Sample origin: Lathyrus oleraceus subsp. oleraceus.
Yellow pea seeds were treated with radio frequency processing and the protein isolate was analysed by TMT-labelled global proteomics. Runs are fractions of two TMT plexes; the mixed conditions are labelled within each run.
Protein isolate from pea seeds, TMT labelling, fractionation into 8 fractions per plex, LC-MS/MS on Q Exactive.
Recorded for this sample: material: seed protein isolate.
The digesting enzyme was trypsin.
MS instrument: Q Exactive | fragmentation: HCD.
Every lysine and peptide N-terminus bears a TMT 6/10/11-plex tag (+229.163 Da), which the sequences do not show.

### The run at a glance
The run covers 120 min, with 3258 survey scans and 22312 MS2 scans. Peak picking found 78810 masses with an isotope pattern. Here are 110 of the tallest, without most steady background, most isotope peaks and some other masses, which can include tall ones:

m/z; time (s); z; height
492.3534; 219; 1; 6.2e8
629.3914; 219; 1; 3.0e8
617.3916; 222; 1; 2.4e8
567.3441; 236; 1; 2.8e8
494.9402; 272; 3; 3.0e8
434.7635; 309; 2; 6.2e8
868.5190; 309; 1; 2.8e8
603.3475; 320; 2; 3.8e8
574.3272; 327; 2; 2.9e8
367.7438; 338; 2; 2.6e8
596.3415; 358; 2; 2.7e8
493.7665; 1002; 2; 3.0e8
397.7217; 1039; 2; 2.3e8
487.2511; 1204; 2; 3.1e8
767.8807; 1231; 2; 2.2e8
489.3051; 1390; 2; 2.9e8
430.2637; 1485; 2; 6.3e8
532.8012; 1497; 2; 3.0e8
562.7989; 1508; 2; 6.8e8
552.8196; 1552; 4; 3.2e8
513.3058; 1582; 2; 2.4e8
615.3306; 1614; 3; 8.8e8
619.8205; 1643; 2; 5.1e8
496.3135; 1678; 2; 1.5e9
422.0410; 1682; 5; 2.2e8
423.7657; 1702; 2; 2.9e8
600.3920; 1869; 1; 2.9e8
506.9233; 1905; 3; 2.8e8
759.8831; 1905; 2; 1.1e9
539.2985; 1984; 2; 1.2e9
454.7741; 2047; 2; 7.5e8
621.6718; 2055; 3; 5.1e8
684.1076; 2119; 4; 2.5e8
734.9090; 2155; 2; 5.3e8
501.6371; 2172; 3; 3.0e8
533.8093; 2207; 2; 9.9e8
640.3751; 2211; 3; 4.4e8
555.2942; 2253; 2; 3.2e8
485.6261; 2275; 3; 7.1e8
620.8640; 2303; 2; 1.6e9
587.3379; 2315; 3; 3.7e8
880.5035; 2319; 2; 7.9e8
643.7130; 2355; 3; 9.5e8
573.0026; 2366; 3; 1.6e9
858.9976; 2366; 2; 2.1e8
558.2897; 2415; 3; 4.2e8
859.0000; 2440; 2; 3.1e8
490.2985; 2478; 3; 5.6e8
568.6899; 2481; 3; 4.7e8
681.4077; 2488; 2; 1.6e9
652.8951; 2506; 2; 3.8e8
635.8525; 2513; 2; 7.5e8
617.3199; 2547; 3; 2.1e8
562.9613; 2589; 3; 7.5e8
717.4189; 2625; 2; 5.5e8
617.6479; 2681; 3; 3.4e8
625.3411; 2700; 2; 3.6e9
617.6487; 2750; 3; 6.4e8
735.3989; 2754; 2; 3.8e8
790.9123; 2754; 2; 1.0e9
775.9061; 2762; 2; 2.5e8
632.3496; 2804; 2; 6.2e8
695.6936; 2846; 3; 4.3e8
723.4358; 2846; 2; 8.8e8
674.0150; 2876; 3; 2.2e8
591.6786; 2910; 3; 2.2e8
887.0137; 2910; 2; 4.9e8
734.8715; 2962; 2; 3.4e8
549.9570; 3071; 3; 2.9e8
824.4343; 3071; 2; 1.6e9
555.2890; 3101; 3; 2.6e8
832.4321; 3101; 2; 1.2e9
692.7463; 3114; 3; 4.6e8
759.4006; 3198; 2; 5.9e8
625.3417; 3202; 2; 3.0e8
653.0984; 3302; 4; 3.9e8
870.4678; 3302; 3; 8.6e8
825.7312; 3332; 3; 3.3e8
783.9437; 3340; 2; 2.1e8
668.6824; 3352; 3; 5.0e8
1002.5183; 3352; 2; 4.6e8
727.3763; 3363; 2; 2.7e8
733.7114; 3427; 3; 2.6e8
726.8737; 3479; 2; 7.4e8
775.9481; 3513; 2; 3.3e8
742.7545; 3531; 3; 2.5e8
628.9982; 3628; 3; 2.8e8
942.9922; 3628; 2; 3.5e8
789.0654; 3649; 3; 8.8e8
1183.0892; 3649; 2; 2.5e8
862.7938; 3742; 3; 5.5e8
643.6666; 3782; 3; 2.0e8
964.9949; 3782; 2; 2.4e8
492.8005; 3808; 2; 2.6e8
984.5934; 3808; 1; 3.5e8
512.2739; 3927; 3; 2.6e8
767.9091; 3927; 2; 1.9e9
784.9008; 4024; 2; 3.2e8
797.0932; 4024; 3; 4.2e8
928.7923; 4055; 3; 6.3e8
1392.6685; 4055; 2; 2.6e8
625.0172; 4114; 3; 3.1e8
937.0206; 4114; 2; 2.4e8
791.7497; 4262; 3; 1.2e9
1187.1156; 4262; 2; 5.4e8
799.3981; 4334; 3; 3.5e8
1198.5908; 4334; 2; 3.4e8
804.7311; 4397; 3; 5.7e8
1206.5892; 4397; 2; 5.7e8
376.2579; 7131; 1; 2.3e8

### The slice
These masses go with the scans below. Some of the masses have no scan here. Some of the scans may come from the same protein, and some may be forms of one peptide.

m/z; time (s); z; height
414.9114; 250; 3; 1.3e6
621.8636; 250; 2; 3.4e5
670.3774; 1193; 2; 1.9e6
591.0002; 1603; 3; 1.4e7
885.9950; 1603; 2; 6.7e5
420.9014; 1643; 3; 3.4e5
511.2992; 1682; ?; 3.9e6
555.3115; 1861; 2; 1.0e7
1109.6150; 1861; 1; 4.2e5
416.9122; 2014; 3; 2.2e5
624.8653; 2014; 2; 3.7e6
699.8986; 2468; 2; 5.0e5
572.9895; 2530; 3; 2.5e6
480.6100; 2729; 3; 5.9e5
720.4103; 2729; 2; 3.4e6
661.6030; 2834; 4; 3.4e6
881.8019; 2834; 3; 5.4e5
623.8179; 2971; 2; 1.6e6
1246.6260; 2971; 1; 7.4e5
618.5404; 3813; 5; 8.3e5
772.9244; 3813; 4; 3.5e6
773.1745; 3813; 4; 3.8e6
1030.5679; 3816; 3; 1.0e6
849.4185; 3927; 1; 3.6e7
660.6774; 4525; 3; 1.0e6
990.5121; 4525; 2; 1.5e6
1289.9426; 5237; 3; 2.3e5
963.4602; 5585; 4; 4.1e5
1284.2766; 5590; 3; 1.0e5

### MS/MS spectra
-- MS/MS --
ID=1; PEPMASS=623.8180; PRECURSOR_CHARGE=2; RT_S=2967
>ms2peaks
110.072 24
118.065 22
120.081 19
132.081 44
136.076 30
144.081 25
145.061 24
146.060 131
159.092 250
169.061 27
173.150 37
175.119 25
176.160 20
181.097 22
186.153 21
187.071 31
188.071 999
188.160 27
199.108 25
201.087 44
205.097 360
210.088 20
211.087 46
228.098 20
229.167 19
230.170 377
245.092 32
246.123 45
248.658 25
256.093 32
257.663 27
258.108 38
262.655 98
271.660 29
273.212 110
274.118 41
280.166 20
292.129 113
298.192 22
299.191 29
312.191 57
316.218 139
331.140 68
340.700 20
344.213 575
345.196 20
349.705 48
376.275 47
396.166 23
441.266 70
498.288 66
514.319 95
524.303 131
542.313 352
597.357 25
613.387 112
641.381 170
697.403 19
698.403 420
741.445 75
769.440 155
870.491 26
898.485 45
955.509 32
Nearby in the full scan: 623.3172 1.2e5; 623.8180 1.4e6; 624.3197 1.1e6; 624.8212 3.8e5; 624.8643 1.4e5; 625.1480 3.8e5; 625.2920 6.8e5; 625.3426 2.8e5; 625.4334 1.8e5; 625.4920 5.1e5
Rank 1: NPTVGAEGSW (very high)
Peaks accounted for:
m/z 205.10: y_1
m/z 292.13: y_2
m/z 344.21: b_1
m/z 441.27: b_2
m/z 542.31: b_3
m/z 641.38: b_4
m/z 698.40: b_5
m/z 769.44: b_6
m/z 898.49: b_7
m/z 955.51: b_8
m/z 274.12: y_2-H2O
m/z 331.14: y_3-H2O
m/z 524.30: b_3-H2O
m/z 316.22: a_1
m/z 514.32: a_3
m/z 613.39: a_4
m/z 741.45: a_6
m/z 870.49: a_7
m/z 145.06: GS internal
m/z 169.06: EG-H2O internal
m/z 181.10: PT-H2O internal
m/z 187.07: EG internal
m/z 199.11: PT internal
m/z 201.09: AE internal
m/z 258.11: GAE internal
m/z 159.09: imm. W
m/z 230.17: tag ion

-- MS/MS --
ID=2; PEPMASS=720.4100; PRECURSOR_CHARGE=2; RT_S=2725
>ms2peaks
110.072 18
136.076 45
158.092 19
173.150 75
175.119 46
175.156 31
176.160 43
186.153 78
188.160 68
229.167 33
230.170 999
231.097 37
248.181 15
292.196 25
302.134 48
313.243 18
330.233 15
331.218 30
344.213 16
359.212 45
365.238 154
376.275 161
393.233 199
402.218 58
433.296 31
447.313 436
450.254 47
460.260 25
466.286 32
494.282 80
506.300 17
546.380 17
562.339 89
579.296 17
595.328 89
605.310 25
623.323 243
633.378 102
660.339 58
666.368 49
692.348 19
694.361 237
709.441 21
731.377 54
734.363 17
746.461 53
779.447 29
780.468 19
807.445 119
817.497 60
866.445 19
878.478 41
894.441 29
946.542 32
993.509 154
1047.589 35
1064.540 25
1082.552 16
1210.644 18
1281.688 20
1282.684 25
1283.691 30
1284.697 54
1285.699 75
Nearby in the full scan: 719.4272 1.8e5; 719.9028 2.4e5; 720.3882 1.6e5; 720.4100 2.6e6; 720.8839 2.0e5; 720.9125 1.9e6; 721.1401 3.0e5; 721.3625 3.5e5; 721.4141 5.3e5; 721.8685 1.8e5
Rank 1: YTEALADAK (very high)
Peaks accounted for:
m/z 376.28: y_1
m/z 447.31: y_2
m/z 562.34: y_3
m/z 633.38: y_4
m/z 746.46: y_5
m/z 817.50: y_6
m/z 946.54: y_7
m/z 1047.59: y_8
m/z 393.23: b_1
m/z 494.28: b_2
m/z 623.32: b_3
m/z 694.36: b_4
m/z 807.45: b_5
m/z 878.48: b_6
m/z 993.51: b_7
m/z 1064.54: b_8
m/z 605.31: b_3-H2O
m/z 365.24: a_1
m/z 466.29: a_2
m/z 595.33: a_3
m/z 666.37: a_4
m/z 779.45: a_5
m/z 231.10: TE internal
m/z 302.13: TEA internal
m/z 136.08: imm. Y
m/z 230.17: tag ion

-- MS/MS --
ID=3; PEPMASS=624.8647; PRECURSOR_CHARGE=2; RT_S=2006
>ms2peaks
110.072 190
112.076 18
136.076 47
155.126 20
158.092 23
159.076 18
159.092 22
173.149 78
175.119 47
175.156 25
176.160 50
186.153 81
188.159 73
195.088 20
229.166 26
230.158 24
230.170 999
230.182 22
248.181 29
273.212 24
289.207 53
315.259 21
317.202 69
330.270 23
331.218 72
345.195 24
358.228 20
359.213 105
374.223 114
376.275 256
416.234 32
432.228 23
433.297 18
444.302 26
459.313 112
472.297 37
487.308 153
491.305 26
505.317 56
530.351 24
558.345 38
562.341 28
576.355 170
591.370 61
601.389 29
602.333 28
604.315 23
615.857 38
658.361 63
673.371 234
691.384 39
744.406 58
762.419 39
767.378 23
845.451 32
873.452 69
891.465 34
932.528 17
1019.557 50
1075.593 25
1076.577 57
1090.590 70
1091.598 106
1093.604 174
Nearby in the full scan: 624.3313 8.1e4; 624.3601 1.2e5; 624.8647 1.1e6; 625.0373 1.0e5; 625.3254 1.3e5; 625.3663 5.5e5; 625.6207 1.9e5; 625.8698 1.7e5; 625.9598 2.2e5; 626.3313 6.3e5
Rank 1: SGLADAEK (very high)
Peaks accounted for:
m/z 376.28: y_1
m/z 505.32: y_2
m/z 576.36: y_3
m/z 691.38: y_4
m/z 762.42: y_5
m/z 932.53: y_7
m/z 317.20: b_1
m/z 374.22: b_2
m/z 487.31: b_3
m/z 558.35: b_4
m/z 673.37: b_5
m/z 744.41: b_6
m/z 873.45: b_7
m/z 289.21: a_1
m/z 459.31: a_3
m/z 530.35: a_4
m/z 845.45: a_7
m/z 615.86: prec-H2O(2+)
m/z 230.17: tag ion

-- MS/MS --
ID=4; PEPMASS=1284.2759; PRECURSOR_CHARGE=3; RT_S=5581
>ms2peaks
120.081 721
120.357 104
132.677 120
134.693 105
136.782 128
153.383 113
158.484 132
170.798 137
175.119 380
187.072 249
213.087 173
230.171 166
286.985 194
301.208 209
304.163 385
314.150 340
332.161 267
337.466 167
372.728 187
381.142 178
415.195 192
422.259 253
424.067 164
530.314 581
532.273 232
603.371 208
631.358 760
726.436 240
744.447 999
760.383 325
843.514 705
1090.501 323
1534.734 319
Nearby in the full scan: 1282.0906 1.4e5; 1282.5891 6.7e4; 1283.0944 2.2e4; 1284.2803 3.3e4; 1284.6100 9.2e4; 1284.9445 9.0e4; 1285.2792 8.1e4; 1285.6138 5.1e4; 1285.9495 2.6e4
Rank 1: ATGATLVSTFADMEGEETFEPSFLGSADEVVEER (high)
Peaks accounted for:
m/z 175.12: y_1
m/z 304.16: y_2
m/z 532.27: y_4
m/z 760.38: y_6
m/z 1090.50: y_10
m/z 1534.73: y_14
m/z 301.21: b_1
m/z 530.31: b_4
m/z 631.36: b_5
m/z 744.45: b_6
m/z 843.51: b_7
m/z 415.20: y_3-H2O
m/z 726.44: b_6-H2O
m/z 603.37: a_5
m/z 187.07: AD internal
m/z 314.15: PSF-H2O internal
m/z 332.16: PSF internal
m/z 120.08: imm. F
m/z 230.17: tag ion

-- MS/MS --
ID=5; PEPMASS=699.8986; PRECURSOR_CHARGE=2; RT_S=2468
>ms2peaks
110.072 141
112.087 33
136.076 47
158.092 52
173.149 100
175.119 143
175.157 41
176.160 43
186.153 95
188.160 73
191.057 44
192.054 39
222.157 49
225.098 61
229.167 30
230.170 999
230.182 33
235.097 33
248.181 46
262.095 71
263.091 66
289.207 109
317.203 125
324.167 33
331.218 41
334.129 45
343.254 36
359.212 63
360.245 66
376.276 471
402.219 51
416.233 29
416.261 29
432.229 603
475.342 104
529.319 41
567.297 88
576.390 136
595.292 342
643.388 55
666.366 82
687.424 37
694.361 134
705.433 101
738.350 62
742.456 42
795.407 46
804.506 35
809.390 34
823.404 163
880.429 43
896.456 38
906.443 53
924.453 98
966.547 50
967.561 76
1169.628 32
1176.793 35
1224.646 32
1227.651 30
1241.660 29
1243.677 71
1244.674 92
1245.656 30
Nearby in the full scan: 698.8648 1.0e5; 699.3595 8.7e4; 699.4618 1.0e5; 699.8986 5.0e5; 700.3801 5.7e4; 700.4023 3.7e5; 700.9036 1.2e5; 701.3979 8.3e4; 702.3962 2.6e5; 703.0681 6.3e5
Rank 1: SDYVETVK (very high)
Peaks accounted for:
m/z 376.28: y_1
m/z 475.34: y_2
m/z 576.39: y_3
m/z 705.43: y_4
m/z 804.51: y_5
m/z 967.56: y_6
m/z 317.20: b_1
m/z 432.23: b_2
m/z 595.29: b_3
m/z 694.36: b_4
m/z 823.40: b_5
m/z 924.45: b_6
m/z 687.42: y_4-H2O
m/z 906.44: b_6-H2O
m/z 289.21: a_1
m/z 567.30: a_3
m/z 666.37: a_4
m/z 795.41: a_5
m/z 896.46: a_6
m/z 136.08: imm. Y
m/z 230.17: tag ion

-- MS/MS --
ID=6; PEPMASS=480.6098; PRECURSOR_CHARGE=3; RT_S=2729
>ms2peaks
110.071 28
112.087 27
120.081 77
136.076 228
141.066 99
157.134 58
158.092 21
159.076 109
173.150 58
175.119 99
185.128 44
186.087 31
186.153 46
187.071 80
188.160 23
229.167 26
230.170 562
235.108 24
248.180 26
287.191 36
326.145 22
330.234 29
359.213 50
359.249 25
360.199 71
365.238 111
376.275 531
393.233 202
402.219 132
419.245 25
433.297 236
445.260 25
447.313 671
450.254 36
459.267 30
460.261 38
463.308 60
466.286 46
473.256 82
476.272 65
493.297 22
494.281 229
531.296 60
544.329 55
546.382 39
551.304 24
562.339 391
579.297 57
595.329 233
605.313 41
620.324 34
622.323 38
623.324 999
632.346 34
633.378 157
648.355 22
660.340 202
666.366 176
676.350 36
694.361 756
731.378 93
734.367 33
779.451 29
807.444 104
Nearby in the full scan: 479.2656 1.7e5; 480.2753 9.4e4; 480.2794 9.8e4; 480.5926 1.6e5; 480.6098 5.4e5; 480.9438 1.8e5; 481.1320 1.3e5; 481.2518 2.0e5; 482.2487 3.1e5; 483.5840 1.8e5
Same neutral mass as scan 2, at another charge and at about the same time. The peaks in common include scan 2's b_2, b_3, b_4, b_5, y_1, y_2, y_3 and y_4.
Rank 1: YTEALADAK (very high)
Peaks accounted for:
m/z 376.28: y_1
m/z 447.31: y_2
m/z 562.34: y_3
m/z 633.38: y_4
m/z 393.23: b_1
m/z 494.28: b_2
m/z 623.32: b_3
m/z 694.36: b_4
m/z 807.44: b_5
m/z 359.25: y_1-NH3
m/z 544.33: y_3-H2O
m/z 476.27: b_2-H2O
m/z 605.31: b_3-H2O
m/z 676.35: b_4-H2O
m/z 365.24: a_1
m/z 466.29: a_2
m/z 595.33: a_3
m/z 666.37: a_4
m/z 779.45: a_5
m/z 157.13: AL-CO internal
m/z 159.08: AD-CO internal
m/z 185.13: AL internal
m/z 187.07: AD internal
m/z 136.08: imm. Y
m/z 230.17: tag ion

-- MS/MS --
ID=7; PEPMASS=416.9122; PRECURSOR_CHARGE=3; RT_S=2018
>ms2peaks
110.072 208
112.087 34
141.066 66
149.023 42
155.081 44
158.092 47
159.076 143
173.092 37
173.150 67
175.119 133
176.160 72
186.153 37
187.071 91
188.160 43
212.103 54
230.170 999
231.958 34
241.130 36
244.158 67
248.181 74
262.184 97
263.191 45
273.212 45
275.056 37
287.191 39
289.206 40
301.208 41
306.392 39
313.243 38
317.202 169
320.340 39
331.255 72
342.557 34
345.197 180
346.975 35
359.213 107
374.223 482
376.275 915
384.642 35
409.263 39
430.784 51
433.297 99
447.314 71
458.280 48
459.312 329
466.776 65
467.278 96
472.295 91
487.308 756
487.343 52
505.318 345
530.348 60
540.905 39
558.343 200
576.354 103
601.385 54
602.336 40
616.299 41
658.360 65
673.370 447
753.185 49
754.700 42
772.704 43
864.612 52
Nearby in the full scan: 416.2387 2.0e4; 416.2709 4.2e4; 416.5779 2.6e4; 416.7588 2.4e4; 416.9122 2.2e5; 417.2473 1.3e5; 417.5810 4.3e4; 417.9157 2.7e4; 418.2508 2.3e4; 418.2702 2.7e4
Same neutral mass as scan 3, in a different charge state and at about the same time. The peaks in common include that scan's b_1, b_2, b_3, b_4, b_5, y_1, y_2 and y_3.
Rank 1: SGLADAEK (very high)
Peaks accounted for:
m/z 376.28: y_1
m/z 505.32: y_2
m/z 576.35: y_3
m/z 317.20: b_1
m/z 374.22: b_2
m/z 487.31: b_3
m/z 558.34: b_4
m/z 673.37: b_5
m/z 244.16: y_2-H2O(2+)
m/z 289.21: a_1
m/z 459.31: a_3
m/z 530.35: a_4
m/z 159.08: AD-CO internal
m/z 187.07: AD internal
m/z 230.17: tag ion

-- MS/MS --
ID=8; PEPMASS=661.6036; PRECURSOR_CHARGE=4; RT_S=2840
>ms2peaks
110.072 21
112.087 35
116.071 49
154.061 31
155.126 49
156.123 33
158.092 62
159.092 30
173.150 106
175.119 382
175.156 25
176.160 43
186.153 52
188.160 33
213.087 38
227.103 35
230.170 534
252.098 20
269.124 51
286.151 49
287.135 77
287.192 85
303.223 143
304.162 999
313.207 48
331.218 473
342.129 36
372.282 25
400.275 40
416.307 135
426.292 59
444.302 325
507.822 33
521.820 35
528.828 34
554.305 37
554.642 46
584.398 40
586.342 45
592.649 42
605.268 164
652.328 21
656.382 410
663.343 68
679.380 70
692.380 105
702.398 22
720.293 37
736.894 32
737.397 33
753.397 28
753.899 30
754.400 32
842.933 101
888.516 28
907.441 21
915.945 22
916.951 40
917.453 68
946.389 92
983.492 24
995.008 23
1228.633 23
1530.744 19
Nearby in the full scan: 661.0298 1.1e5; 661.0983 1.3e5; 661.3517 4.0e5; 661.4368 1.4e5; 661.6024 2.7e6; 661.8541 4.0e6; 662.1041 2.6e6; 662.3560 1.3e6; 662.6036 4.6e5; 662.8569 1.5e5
Rank 1: TIPDPDDKKPEDWDER (very high)
Peaks accounted for:
m/z 175.12: y_1
m/z 304.16: y_2
m/z 605.27: y_4
m/z 720.29: y_5
m/z 946.39: y_7
m/z 652.33: y_8(2+)
m/z 554.31: y_9(3+)
m/z 592.65: y_10(3+)
m/z 663.34: y_12(3+)
m/z 331.22: b_1
m/z 444.30: b_2
m/z 656.38: b_4
m/z 983.49: b_7
m/z 158.09: y_1-NH3
m/z 286.15: y_2-H2O
m/z 287.14: y_2-NH3
m/z 426.29: b_2-H2O
m/z 303.22: a_1
m/z 416.31: a_2
m/z 213.09: PD internal
m/z 227.10: PE internal
m/z 342.13: PED internal
m/z 112.09: imm. R-NH3
m/z 159.09: imm. W
m/z 230.17: tag ion
m/z 554.64: y_9(3+)+i

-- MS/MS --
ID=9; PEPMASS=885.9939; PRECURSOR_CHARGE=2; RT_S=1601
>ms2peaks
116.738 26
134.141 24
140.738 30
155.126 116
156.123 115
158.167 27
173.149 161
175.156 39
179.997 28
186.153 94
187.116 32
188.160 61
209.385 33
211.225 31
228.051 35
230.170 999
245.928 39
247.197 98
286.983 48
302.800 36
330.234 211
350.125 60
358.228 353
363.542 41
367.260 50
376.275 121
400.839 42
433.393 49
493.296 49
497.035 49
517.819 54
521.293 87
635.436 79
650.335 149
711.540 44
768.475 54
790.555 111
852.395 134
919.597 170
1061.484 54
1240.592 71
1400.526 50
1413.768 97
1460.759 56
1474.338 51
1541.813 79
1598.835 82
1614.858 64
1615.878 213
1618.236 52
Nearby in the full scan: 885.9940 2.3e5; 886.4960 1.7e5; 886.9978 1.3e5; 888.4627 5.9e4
Rank 1: QYESDEGKK (very high)
Peaks accounted for:
m/z 376.28: y_1
m/z 790.56: y_3
m/z 919.60: y_4
m/z 517.82: y_5(2+)
m/z 1413.77: y_8
m/z 358.23: b_1
m/z 521.29: b_2
m/z 650.34: b_3
m/z 852.40: b_5
m/z 330.23: a_1
m/z 493.30: a_2
m/z 230.17: tag ion

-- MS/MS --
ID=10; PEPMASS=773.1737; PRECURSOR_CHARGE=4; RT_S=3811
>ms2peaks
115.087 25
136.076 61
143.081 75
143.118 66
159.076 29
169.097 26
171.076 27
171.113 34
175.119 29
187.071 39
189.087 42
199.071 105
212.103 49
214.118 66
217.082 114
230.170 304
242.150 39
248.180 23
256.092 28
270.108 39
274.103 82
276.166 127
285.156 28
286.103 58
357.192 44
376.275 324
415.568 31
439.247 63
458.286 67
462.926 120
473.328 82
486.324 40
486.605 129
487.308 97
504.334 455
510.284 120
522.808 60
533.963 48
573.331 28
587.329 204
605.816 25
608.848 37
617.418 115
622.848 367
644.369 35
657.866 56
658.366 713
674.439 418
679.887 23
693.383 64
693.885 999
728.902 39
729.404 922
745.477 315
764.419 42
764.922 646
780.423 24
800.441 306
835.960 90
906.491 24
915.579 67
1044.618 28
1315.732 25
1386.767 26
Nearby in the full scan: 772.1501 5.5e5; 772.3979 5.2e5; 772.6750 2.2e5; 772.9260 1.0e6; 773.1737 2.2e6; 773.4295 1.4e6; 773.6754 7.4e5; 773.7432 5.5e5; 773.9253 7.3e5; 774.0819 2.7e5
Rank 1: QKAEEEAAAAAAAASESEGIAGIQK via the M+1 peak (very high)
Peaks accounted for:
m/z 376.28: y_1
m/z 504.33: y_2
m/z 617.42: y_3
m/z 674.44: y_4
m/z 745.48: y_5
m/z 458.29: b_4(2+)
m/z 1044.62: b_5
m/z 522.81: b_5(2+)
m/z 587.33: b_6(2+)
m/z 622.85: b_7(2+)
m/z 1315.73: b_8
m/z 658.37: b_8(2+)
m/z 1386.77: b_9
m/z 693.89: b_9(2+)
m/z 729.40: b_10(2+)
m/z 764.92: b_11(2+)
m/z 800.44: b_12(2+)
m/z 835.96: b_13(2+)
m/z 486.32: y_2-H2O
m/z 487.31: y_2-NH3
m/z 115.09: AA-CO internal
m/z 143.08: AA internal
m/z 143.12: GI-CO internal
m/z 159.08: AS internal
m/z 171.11: GI internal
m/z 187.07: EG internal
m/z 189.09: SE-CO internal
m/z 199.07: SE-H2O internal
m/z 214.12: AAA internal
m/z 217.08: SE internal
m/z 242.15: IQ internal
m/z 256.09: SEG-H2O internal
m/z 274.10: SEG internal
m/z 285.16: AAAA internal
m/z 230.17: tag ion

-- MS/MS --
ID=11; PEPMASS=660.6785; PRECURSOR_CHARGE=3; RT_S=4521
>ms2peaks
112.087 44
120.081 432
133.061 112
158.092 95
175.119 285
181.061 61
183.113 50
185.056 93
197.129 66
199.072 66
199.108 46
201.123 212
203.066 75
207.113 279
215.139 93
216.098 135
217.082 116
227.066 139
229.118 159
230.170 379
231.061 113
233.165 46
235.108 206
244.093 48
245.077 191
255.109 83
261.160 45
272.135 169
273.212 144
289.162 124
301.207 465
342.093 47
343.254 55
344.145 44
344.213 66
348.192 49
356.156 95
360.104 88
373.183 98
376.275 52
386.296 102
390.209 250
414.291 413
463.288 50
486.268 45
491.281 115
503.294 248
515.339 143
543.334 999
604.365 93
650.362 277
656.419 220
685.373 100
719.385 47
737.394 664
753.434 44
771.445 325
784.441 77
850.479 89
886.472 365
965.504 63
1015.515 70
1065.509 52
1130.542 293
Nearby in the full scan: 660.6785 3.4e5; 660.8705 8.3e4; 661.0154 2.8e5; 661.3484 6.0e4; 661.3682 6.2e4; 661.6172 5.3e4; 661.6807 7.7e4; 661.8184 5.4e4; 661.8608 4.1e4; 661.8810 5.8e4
Rank 1: ALELDDEDISFLTNR (very high)
Peaks accounted for:
m/z 175.12: y_1
m/z 289.16: y_2
m/z 390.21: y_3
m/z 503.29: y_4
m/z 650.36: y_5
m/z 737.39: y_6
m/z 850.48: y_7
m/z 965.50: y_8
m/z 301.21: b_1
m/z 414.29: b_2
m/z 543.33: b_3
m/z 656.42: b_4
m/z 771.45: b_5
m/z 886.47: b_6
m/z 1015.52: b_7
m/z 1130.54: b_8
m/z 158.09: y_1-NH3
m/z 272.14: y_2-NH3
m/z 373.18: y_3-NH3
m/z 486.27: y_4-NH3
m/z 719.39: y_6-H2O
m/z 753.43: b_5-H2O
m/z 273.21: a_1
m/z 386.30: a_2
m/z 515.34: a_3
m/z 183.11: IS-H2O internal
m/z 197.13: LT-H2O internal
m/z 201.12: IS internal
m/z 203.07: DD-CO internal
m/z 207.11: SF-CO internal
m/z 215.14: LT internal
m/z 216.10: TN internal
m/z 217.08: DE-CO internal
m/z 227.07: DE-H2O internal
m/z 229.12: LD internal
m/z 231.06: DD internal
m/z 233.17: FL-CO internal
m/z 235.11: SF internal
m/z 245.08: DE internal
m/z 261.16: FL internal
m/z 342.09: DDE-H2O internal
m/z 344.15: LDD internal
m/z 348.19: ISF internal
m/z 360.10: DDE internal
m/z 112.09: imm. R-NH3
m/z 120.08: imm. F
m/z 230.17: tag ion

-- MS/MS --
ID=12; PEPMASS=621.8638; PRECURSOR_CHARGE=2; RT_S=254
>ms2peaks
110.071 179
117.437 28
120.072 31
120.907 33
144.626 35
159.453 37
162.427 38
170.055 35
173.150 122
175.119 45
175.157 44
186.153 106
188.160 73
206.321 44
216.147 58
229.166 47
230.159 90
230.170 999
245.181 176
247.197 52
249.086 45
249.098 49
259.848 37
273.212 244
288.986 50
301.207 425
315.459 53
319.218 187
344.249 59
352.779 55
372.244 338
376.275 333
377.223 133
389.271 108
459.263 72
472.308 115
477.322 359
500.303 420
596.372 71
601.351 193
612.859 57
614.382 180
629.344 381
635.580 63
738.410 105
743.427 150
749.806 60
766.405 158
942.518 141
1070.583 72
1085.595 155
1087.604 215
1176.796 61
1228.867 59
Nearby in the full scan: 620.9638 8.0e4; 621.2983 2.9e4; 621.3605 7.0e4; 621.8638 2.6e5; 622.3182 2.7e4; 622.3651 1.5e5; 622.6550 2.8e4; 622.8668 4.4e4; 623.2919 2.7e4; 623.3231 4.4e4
Rank 1: AAQEHTK (very high)
Peaks accounted for:
m/z 376.28: y_1
m/z 477.32: y_2
m/z 614.38: y_3
m/z 743.43: y_4
m/z 942.52: y_6
m/z 301.21: b_1
m/z 372.24: b_2
m/z 500.30: b_3
m/z 629.34: b_4
m/z 766.41: b_5
m/z 596.37: y_3-H2O
m/z 273.21: a_1
m/z 344.25: a_2
m/z 472.31: a_3
m/z 601.35: a_4
m/z 738.41: a_5
m/z 612.86: prec-H2O(2+)
m/z 110.07: imm. H
m/z 230.17: tag ion

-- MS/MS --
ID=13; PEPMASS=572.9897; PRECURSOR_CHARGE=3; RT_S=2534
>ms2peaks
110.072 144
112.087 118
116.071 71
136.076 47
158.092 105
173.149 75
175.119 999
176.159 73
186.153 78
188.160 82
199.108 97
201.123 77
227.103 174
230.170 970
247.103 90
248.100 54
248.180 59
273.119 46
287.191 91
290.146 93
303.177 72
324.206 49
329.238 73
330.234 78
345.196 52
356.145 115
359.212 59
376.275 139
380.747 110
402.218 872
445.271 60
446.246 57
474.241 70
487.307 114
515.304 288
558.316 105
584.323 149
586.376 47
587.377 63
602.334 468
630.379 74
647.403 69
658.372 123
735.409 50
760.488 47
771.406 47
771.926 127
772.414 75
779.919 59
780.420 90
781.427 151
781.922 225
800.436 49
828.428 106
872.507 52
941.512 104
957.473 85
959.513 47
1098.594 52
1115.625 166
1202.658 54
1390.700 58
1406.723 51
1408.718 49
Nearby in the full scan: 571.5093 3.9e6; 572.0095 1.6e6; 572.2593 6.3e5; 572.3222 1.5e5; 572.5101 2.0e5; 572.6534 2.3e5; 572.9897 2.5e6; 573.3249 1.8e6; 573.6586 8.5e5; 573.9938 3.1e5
Rank 1: GDLSPEELKDR (very high)
Peaks accounted for:
m/z 175.12: y_1
m/z 290.15: y_2
m/z 647.40: y_3
m/z 324.21: y_3(2+)
m/z 760.49: y_4
m/z 380.75: y_4(2+)
m/z 445.27: y_5(2+)
m/z 1115.63: y_7
m/z 558.32: y_7(2+)
m/z 1202.66: y_8
m/z 658.37: y_9(2+)
m/z 287.19: b_1
m/z 402.22: b_2
m/z 515.30: b_3
m/z 602.33: b_4
m/z 828.43: b_6
m/z 957.47: b_7
m/z 771.93: b_10(2+)
m/z 158.09: y_1-NH3
m/z 273.12: y_2-NH3
m/z 630.38: y_3-NH3
m/z 872.51: y_5-NH3
m/z 1098.59: y_7-NH3
m/z 584.32: b_4-H2O
m/z 487.31: a_3
m/z 800.44: a_6
m/z 199.11: PE-CO internal
m/z 201.12: LS internal
m/z 227.10: PE internal
m/z 356.15: PEE internal
m/z 586.38: LKD internal
m/z 941.51: PEELKD internal
m/z 112.09: imm. R-NH3
m/z 230.17: tag ion

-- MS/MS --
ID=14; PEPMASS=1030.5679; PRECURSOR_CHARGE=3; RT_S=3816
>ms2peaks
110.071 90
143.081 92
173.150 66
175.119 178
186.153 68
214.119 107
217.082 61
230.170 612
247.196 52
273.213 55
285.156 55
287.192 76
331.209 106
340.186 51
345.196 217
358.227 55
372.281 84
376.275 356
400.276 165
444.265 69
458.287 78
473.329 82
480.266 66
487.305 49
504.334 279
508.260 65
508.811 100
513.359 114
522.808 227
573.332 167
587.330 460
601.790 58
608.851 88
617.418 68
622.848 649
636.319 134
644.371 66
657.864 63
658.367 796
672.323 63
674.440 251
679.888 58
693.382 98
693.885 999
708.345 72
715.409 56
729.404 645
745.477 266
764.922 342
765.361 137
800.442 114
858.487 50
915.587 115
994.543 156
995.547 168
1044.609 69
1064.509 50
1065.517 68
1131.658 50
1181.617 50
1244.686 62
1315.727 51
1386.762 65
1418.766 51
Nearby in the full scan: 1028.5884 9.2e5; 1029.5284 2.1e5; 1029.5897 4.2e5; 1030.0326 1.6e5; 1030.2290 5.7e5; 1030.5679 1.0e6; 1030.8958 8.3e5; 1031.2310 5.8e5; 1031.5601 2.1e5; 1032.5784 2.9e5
Rank 1: QKAEEEAAAAAAAASESEGIAGIQK via the M+1 peak (very high)
Peaks accounted for:
m/z 376.28: y_1
m/z 504.33: y_2
m/z 617.42: y_3
m/z 674.44: y_4
m/z 745.48: y_5
m/z 915.59: y_7
m/z 1131.66: y_9
m/z 1418.77: y_12
m/z 358.23: b_1
m/z 458.29: b_4(2+)
m/z 1044.61: b_5
m/z 522.81: b_5(2+)
m/z 587.33: b_6(2+)
m/z 1244.69: b_7
m/z 622.85: b_7(2+)
m/z 1315.73: b_8
m/z 658.37: b_8(2+)
m/z 1386.76: b_9
m/z 693.89: b_9(2+)
m/z 729.40: b_10(2+)
m/z 764.92: b_11(2+)
m/z 800.44: b_12(2+)
m/z 487.31: y_2-NH3
m/z 143.08: AA internal
m/z 214.12: AAA internal
m/z 217.08: SE internal
m/z 285.16: AAAA internal
m/z 230.17: tag ion

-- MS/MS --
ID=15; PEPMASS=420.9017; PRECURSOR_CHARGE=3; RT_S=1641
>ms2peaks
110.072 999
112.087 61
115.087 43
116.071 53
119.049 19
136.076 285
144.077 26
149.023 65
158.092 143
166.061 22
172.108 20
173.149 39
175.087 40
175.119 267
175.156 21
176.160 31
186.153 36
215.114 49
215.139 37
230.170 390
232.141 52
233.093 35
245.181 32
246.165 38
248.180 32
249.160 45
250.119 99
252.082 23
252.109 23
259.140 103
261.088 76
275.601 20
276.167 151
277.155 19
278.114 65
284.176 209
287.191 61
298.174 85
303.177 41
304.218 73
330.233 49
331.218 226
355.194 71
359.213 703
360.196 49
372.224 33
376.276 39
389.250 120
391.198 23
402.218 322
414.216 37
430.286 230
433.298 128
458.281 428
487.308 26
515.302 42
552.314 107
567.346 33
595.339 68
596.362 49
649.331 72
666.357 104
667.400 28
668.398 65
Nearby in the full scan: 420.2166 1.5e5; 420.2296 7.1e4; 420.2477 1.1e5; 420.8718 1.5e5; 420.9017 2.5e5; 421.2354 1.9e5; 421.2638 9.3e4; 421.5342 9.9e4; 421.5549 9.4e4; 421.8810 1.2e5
Rank 1: EVHNYLTR (very high)
Peaks accounted for:
m/z 175.12: y_1
m/z 276.17: y_2
m/z 389.25: y_3
m/z 552.31: y_4
m/z 666.36: y_5
m/z 359.21: b_1
m/z 458.28: b_2
m/z 595.34: b_3
m/z 298.17: b_3(2+)
m/z 355.19: b_4(2+)
m/z 158.09: y_1-NH3
m/z 259.14: y_2-NH3
m/z 372.22: y_3-NH3
m/z 649.33: y_5-NH3
m/z 331.22: a_1
m/z 430.29: a_2
m/z 567.35: a_3
m/z 215.14: LT internal
m/z 249.16: YL-CO internal
m/z 250.12: NY-CO internal
m/z 252.11: HN internal
m/z 277.16: YL internal
m/z 278.11: NY internal
m/z 391.20: NYL internal
m/z 110.07: imm. H
m/z 112.09: imm. R-NH3
m/z 136.08: imm. Y
m/z 230.17: tag ion

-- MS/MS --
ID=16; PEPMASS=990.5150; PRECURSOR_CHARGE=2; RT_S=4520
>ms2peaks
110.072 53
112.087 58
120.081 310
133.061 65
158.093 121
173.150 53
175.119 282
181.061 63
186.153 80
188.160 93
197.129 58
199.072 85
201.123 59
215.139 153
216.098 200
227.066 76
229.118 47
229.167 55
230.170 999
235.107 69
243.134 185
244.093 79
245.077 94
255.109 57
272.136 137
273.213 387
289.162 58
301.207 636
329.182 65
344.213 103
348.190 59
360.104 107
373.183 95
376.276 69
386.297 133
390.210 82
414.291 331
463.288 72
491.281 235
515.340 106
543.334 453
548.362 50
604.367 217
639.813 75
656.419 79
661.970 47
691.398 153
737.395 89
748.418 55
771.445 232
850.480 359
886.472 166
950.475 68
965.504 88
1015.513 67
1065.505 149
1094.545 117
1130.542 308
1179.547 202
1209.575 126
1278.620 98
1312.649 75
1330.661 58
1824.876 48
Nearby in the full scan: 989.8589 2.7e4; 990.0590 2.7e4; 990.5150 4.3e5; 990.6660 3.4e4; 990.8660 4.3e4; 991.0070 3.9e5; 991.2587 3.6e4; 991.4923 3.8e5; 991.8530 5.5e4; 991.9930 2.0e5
The same neutral mass as scan 11, at another charge and at about the same time. Recurring here: scan 11's b_7, b_8, y_1, y_2, y_3, y_6, y_7 and y_8.
Rank 1: ALELDDEDISFLTNR (very high)
Peaks accounted for:
m/z 175.12: y_1
m/z 289.16: y_2
m/z 390.21: y_3
m/z 737.40: y_6
m/z 850.48: y_7
m/z 965.50: y_8
m/z 1094.55: y_9
m/z 1209.58: y_10
m/z 301.21: b_1
m/z 414.29: b_2
m/z 543.33: b_3
m/z 656.42: b_4
m/z 771.45: b_5
m/z 886.47: b_6
m/z 1015.51: b_7
m/z 1130.54: b_8
m/z 1330.66: b_10
m/z 158.09: y_1-NH3
m/z 272.14: y_2-NH3
m/z 373.18: y_3-NH3
m/z 1312.65: b_10-H2O
m/z 273.21: a_1
m/z 386.30: a_2
m/z 515.34: a_3
m/z 197.13: LT-H2O internal
m/z 201.12: IS internal
m/z 215.14: LT internal
m/z 216.10: TN internal
m/z 227.07: DE-H2O internal
m/z 229.12: LD internal
m/z 235.11: SF internal
m/z 243.13: LE internal
m/z 245.08: DE internal
m/z 329.18: LTN internal
m/z 348.19: ISF internal
m/z 360.10: DDE internal
m/z 112.09: imm. R-NH3
m/z 120.08: imm. F
m/z 230.17: tag ion

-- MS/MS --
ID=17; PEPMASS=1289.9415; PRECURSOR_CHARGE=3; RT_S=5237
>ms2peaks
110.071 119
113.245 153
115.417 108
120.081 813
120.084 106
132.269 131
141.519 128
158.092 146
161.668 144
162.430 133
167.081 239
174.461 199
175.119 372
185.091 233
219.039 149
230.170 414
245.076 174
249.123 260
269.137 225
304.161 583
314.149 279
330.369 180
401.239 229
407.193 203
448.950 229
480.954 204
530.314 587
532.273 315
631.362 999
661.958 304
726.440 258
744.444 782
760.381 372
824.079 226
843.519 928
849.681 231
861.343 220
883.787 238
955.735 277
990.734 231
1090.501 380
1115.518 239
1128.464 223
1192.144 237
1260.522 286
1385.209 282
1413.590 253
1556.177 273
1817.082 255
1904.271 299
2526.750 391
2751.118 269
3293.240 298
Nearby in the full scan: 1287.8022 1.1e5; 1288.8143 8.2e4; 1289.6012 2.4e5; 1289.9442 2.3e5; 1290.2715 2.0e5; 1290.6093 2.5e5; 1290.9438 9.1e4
Rank 1: ATGATLVSTFSDMEGEETFEPSFLGSADEVVEER via the M+1 peak (low); or ATGATLVSTFADM[Oxidation]EGEETFEPSFLGSADEVVEER via the M+1 peak (very low)
The evidence is split between these peptides.
Peaks accounted for (top candidate):
m/z 175.12: y_1
m/z 304.16: y_2
m/z 532.27: y_4
m/z 760.38: y_6
m/z 1090.50: y_10
m/z 530.31: b_4
m/z 631.36: b_5
m/z 744.44: b_6
m/z 843.52: b_7
m/z 158.09: y_1-NH3
m/z 726.44: b_6-H2O
m/z 167.08: PS-H2O internal
m/z 185.09: PS internal
m/z 245.08: DE internal
m/z 249.12: TF internal
m/z 401.24: TLVS internal
m/z 120.08: imm. F
m/z 230.17: tag ion

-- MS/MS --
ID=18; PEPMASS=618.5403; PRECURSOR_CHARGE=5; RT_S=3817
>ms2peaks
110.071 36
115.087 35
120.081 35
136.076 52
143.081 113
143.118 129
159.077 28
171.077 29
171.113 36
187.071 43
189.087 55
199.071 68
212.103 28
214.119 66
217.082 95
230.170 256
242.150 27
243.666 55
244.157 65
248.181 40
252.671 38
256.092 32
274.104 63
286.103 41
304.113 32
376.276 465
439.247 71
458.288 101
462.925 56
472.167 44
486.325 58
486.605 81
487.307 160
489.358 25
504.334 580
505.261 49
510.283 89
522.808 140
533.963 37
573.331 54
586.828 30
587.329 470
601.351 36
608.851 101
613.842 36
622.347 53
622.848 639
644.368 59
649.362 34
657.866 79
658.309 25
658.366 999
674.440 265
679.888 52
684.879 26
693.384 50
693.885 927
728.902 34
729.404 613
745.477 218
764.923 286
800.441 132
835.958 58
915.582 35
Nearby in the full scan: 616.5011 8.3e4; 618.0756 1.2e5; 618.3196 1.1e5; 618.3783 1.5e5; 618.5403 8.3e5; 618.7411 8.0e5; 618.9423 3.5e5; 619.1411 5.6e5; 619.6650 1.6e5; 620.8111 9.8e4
Rank 1: QKAEEEAAAAAAAASESEGIAGIQK (very high)
Peaks accounted for:
m/z 376.28: y_1
m/z 504.33: y_2
m/z 252.67: y_2(2+)
m/z 674.44: y_4
m/z 745.48: y_5
m/z 458.29: b_4(2+)
m/z 522.81: b_5(2+)
m/z 587.33: b_6(2+)
m/z 622.85: b_7(2+)
m/z 658.37: b_8(2+)
m/z 693.89: b_9(2+)
m/z 729.40: b_10(2+)
m/z 764.92: b_11(2+)
m/z 800.44: b_12(2+)
m/z 835.96: b_13(2+)
m/z 486.33: y_2-H2O
m/z 487.31: y_2-NH3
m/z 244.16: y_2-NH3(2+)
m/z 613.84: b_7-H2O(2+)
m/z 649.36: b_8-H2O(2+)
m/z 684.88: b_9-H2O(2+)
m/z 115.09: AA-CO internal
m/z 143.08: AA internal
m/z 143.12: GI-CO internal
m/z 159.08: AS internal
m/z 171.11: GI internal
m/z 187.07: EG internal
m/z 189.09: SE-CO internal
m/z 199.07: SE-H2O internal
m/z 214.12: AAA internal
m/z 217.08: SE internal
m/z 242.15: IQ internal
m/z 256.09: SEG-H2O internal
m/z 274.10: SEG internal
m/z 286.10: SES-H2O internal
m/z 304.11: SES internal
m/z 230.17: tag ion

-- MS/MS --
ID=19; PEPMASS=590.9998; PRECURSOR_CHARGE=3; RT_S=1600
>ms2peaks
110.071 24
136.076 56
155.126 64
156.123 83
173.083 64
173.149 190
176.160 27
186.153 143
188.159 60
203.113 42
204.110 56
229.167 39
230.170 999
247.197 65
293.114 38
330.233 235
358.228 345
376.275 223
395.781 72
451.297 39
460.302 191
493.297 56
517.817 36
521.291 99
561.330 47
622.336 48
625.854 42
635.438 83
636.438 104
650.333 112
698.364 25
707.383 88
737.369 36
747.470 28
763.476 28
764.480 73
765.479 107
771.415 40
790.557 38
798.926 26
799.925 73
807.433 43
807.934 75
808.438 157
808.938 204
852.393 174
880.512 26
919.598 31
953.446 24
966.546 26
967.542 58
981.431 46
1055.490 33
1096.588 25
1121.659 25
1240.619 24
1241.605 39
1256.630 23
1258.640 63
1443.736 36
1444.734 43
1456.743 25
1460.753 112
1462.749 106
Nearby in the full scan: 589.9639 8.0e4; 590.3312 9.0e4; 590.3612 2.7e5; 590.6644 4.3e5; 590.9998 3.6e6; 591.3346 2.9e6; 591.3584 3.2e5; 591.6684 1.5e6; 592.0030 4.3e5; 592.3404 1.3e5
The same neutral mass as scan 9, in a different charge state and at about the same time. Shared peaks include scan 9's b_1, b_2, b_3, b_5, y_1, y_3, y_4 and y_5(2+).
Rank 1: QYESDEGKK (very high)
Peaks accounted for:
m/z 376.28: y_1
m/z 790.56: y_3
m/z 395.78: y_3(2+)
m/z 919.60: y_4
m/z 460.30: y_4(2+)
m/z 517.82: y_5(2+)
m/z 1121.66: y_6
m/z 561.33: y_6(2+)
m/z 625.85: y_7(2+)
m/z 707.38: y_8(2+)
m/z 358.23: b_1
m/z 521.29: b_2
m/z 650.33: b_3
m/z 737.37: b_4
m/z 852.39: b_5
m/z 981.43: b_6
m/z 698.36: b_8(2+)
m/z 451.30: y_4-H2O(2+)
m/z 330.23: a_1
m/z 493.30: a_2
m/z 622.34: a_3
m/z 953.45: a_6
m/z 136.08: imm. Y
m/z 230.17: tag ion

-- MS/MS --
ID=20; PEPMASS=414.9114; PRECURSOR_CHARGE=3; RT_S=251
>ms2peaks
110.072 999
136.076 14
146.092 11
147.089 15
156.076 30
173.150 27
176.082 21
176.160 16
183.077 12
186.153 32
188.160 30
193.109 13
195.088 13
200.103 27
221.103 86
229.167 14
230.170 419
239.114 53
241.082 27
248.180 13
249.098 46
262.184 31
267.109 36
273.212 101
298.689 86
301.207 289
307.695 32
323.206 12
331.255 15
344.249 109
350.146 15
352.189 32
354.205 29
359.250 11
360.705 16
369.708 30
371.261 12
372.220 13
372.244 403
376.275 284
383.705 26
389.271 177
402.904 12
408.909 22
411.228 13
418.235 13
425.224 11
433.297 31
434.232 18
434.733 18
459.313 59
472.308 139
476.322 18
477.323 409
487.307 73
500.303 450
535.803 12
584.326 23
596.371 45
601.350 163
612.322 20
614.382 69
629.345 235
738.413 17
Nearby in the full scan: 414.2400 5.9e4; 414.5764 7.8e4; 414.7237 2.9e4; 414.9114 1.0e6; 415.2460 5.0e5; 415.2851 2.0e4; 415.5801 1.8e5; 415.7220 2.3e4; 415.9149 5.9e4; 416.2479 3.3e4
Same neutral mass as scan 12, in a different charge state and at about the same time. The peaks in common include that scan's b_1, b_2, b_3, b_4, y_1, y_2 and y_3.
Rank 1: AAQEHTK (very high)
Peaks accounted for:
m/z 376.28: y_1
m/z 477.32: y_2
m/z 614.38: y_3
m/z 307.70: y_3(2+)
m/z 372.22: y_4(2+)
m/z 301.21: b_1
m/z 372.24: b_2
m/z 500.30: b_3
m/z 629.35: b_4
m/z 383.71: b_5(2+)
m/z 434.23: b_6(2+)
m/z 359.25: y_1-NH3
m/z 459.31: y_2-H2O
m/z 596.37: y_3-H2O
m/z 298.69: y_3-H2O(2+)
m/z 612.32: b_4-NH3
m/z 425.22: b_6-H2O(2+)
m/z 273.21: a_1
m/z 344.25: a_2
m/z 472.31: a_3
m/z 601.35: a_4
m/z 408.91: prec-H2O(3+)
m/z 200.10: AQ internal
m/z 221.10: HT-H2O internal
m/z 239.11: HT internal
m/z 249.10: EH-H2O internal
m/z 267.11: EH internal
m/z 110.07: imm. H
m/z 230.17: tag ion
m/z 434.73: b_6(2+)+i

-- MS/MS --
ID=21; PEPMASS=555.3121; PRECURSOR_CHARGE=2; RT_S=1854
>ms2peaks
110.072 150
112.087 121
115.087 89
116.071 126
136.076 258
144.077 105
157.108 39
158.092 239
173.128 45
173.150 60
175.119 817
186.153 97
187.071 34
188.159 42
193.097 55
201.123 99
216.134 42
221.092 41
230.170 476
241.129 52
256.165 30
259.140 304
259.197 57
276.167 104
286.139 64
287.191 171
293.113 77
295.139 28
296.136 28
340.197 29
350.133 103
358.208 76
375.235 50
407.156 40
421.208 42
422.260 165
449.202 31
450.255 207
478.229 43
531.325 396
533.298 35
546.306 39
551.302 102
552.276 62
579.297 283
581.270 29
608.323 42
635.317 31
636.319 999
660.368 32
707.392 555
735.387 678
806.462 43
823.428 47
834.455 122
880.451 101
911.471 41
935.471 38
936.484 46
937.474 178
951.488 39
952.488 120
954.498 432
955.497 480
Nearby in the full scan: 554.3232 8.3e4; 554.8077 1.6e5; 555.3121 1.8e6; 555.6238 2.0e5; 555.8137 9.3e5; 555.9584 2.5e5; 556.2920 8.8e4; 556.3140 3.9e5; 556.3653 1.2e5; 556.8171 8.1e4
Rank 1: GYEGVVTR (very high)
Peaks accounted for:
m/z 175.12: y_1
m/z 276.17: y_2
m/z 375.24: y_3
m/z 531.33: y_5
m/z 660.37: y_6
m/z 823.43: y_7
m/z 287.19: b_1
m/z 450.26: b_2
m/z 579.30: b_3
m/z 636.32: b_4
m/z 735.39: b_5
m/z 834.46: b_6
m/z 157.11: y_1-H2O
m/z 158.09: y_1-NH3
m/z 259.14: y_2-NH3
m/z 358.21: y_3-NH3
m/z 259.20: a_1
m/z 422.26: a_2
m/z 551.30: a_3
m/z 608.32: a_4
m/z 707.39: a_5
m/z 806.46: a_6
m/z 546.31: prec-H2O(2+)
m/z 173.13: VT-CO internal
m/z 187.07: EG internal
m/z 201.12: VT internal
m/z 256.17: GVV internal
m/z 286.14: EGV internal
m/z 293.11: YE internal
m/z 350.13: YEG internal
m/z 449.20: YEGV internal
m/z 112.09: imm. R-NH3
m/z 136.08: imm. Y
m/z 230.17: tag ion

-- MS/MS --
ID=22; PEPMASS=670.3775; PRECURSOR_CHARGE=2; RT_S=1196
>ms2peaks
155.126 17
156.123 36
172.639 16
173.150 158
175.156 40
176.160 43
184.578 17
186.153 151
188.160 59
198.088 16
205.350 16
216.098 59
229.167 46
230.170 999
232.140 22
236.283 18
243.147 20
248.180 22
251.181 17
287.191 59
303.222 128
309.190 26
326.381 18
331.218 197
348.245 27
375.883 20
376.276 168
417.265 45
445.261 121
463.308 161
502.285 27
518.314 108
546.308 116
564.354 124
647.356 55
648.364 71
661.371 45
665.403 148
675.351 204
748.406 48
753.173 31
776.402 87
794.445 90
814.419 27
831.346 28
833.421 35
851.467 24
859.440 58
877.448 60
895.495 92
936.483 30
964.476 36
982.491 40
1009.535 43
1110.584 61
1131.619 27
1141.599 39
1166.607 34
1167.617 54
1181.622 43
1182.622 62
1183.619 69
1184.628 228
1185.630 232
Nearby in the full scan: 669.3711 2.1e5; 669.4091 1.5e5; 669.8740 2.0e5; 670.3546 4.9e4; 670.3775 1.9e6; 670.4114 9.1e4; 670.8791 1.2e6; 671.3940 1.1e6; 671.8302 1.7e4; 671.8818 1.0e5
Rank 1: TNTETTSK (very high)
Peaks accounted for:
m/z 376.28: y_1
m/z 463.31: y_2
m/z 564.35: y_3
m/z 665.40: y_4
m/z 794.45: y_5
m/z 895.50: y_6
m/z 1009.54: y_7
m/z 331.22: b_1
m/z 445.26: b_2
m/z 546.31: b_3
m/z 675.35: b_4
m/z 776.40: b_5
m/z 877.45: b_6
m/z 964.48: b_7
m/z 859.44: b_6-H2O
m/z 303.22: a_1
m/z 417.27: a_2
m/z 518.31: a_3
m/z 647.36: a_4
m/z 748.41: a_5
m/z 936.48: a_7
m/z 661.37: prec-H2O(2+)
m/z 198.09: NT-H2O internal
m/z 216.10: NT internal
m/z 230.17: tag ion

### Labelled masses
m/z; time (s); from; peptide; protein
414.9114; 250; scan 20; AAQEHTK; Hsp70-Hsp90 organizing protein 2 (A0A9D4YIN8)
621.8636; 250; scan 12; AAQEHTK; Hsp70-Hsp90 organizing protein 2 (A0A9D4YIN8)
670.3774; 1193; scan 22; TNTETTSK; Calnexin homolog (O82709)
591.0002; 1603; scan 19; QYESDEGKK; 60S ribosomal protein L3 (A0A9D4WFY5)
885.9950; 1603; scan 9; QYESDEGKK; 60S ribosomal protein L3 (A0A9D4WFY5)
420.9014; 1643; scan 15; EVHNYLTR; Proteasome subunit beta (A0A9D4YML7)
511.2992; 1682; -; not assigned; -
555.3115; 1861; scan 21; GYEGVVTR; 60S ribosomal protein L3 (A0A9D4WFY5)
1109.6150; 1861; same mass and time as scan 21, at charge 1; GYEGVVTR; 60S ribosomal protein L3 (A0A9D4WFY5)
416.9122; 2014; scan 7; SGLADAEK; Hsp70-Hsp90 organizing protein 2 (A0A9D4YIN8)
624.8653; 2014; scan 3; SGLADAEK; Hsp70-Hsp90 organizing protein 2 (A0A9D4YIN8)
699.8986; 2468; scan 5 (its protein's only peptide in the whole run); SDYVETVK; Tocopherol cyclase (A0A9D5ACW0) (rests on one peptide)
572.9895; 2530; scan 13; GDLSPEELKDR; Hsp70-Hsp90 organizing protein 2 (A0A9D4YIN8)
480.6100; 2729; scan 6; YTEALADAK; Hsp70-Hsp90 organizing protein 2 (A0A9D4YIN8)
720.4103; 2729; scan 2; YTEALADAK; Hsp70-Hsp90 organizing protein 2 (A0A9D4YIN8)
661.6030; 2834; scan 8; TIPDPDDKKPEDWDER; Calnexin homolog (O82709)
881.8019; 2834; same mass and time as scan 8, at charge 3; TIPDPDDKKPEDWDER; Calnexin homolog (O82709)
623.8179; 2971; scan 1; NPTVGAEGSW; Proteasome subunit beta (A0A9D4YML7)
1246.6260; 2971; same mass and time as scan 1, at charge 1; NPTVGAEGSW; Proteasome subunit beta (A0A9D4YML7)
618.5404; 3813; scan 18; QKAEEEAAAAAAAASESEGIAGIQK; a variant or close relative of Calnexin homolog (O82709)
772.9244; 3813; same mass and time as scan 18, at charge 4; QKAEEEAAAAAAAASESEGIAGIQK; a variant or close relative of Calnexin homolog (O82709)
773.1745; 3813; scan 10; QKAEEEAAAAAAAASESEGIAGIQK via the M+1 peak; a variant or close relative of Calnexin homolog (O82709)
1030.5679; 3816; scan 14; QKAEEEAAAAAAAASESEGIAGIQK via the M+1 peak; a variant or close relative of Calnexin homolog (O82709)
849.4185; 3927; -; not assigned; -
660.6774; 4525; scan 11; ALELDDEDISFLTNR; Hsp70-Hsp90 organizing protein 2 (A0A9D4YIN8)
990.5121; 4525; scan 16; ALELDDEDISFLTNR; Hsp70-Hsp90 organizing protein 2 (A0A9D4YIN8)
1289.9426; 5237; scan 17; ATGATLVSTFSDMEGEETFEPSFLGSADEVVEER via the M+1 peak (only a guess); -
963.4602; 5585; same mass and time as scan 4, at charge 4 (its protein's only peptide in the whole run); ATGATLVSTFADMEGEETFEPSFLGSADEVVEER; a variant or close relative of T-complex protein 1 subunit alpha (A0A9D4VIY4) (rests on one peptide)
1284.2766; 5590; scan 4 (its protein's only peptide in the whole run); ATGATLVSTFADMEGEETFEPSFLGSADEVVEER; a variant or close relative of T-complex protein 1 subunit alpha (A0A9D4VIY4) (rests on one peptide)

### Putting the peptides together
- Scans 1 and 15: 2 peptides of Proteasome subunit beta (KIW84_010986, A0A9D4YML7). These scans cover residues 96-103 and 223-232 of its 232 residues.
- Scans 2, 3, 6, 7, 11, 12, 13, 16 and 20: 5 peptides of Hsp70-Hsp90 organizing protein 2 (KIW84_025240, A0A9D4YIN8). These scans cover residues 52-60, 108-115, 278-292, 512-522 and 554-560 of its 580 residues.
- Scans 8, 10, 14, 18 and 22: 3 peptides of Calnexin homolog (O82709) or of its close relatives.
- Scans 9, 19 and 21: 2 peptides of 60S ribosomal protein L3 (KIW84_065169, A0A9D4WFY5). These scans cover residues 136-144 and 228-235 of its 389 residues.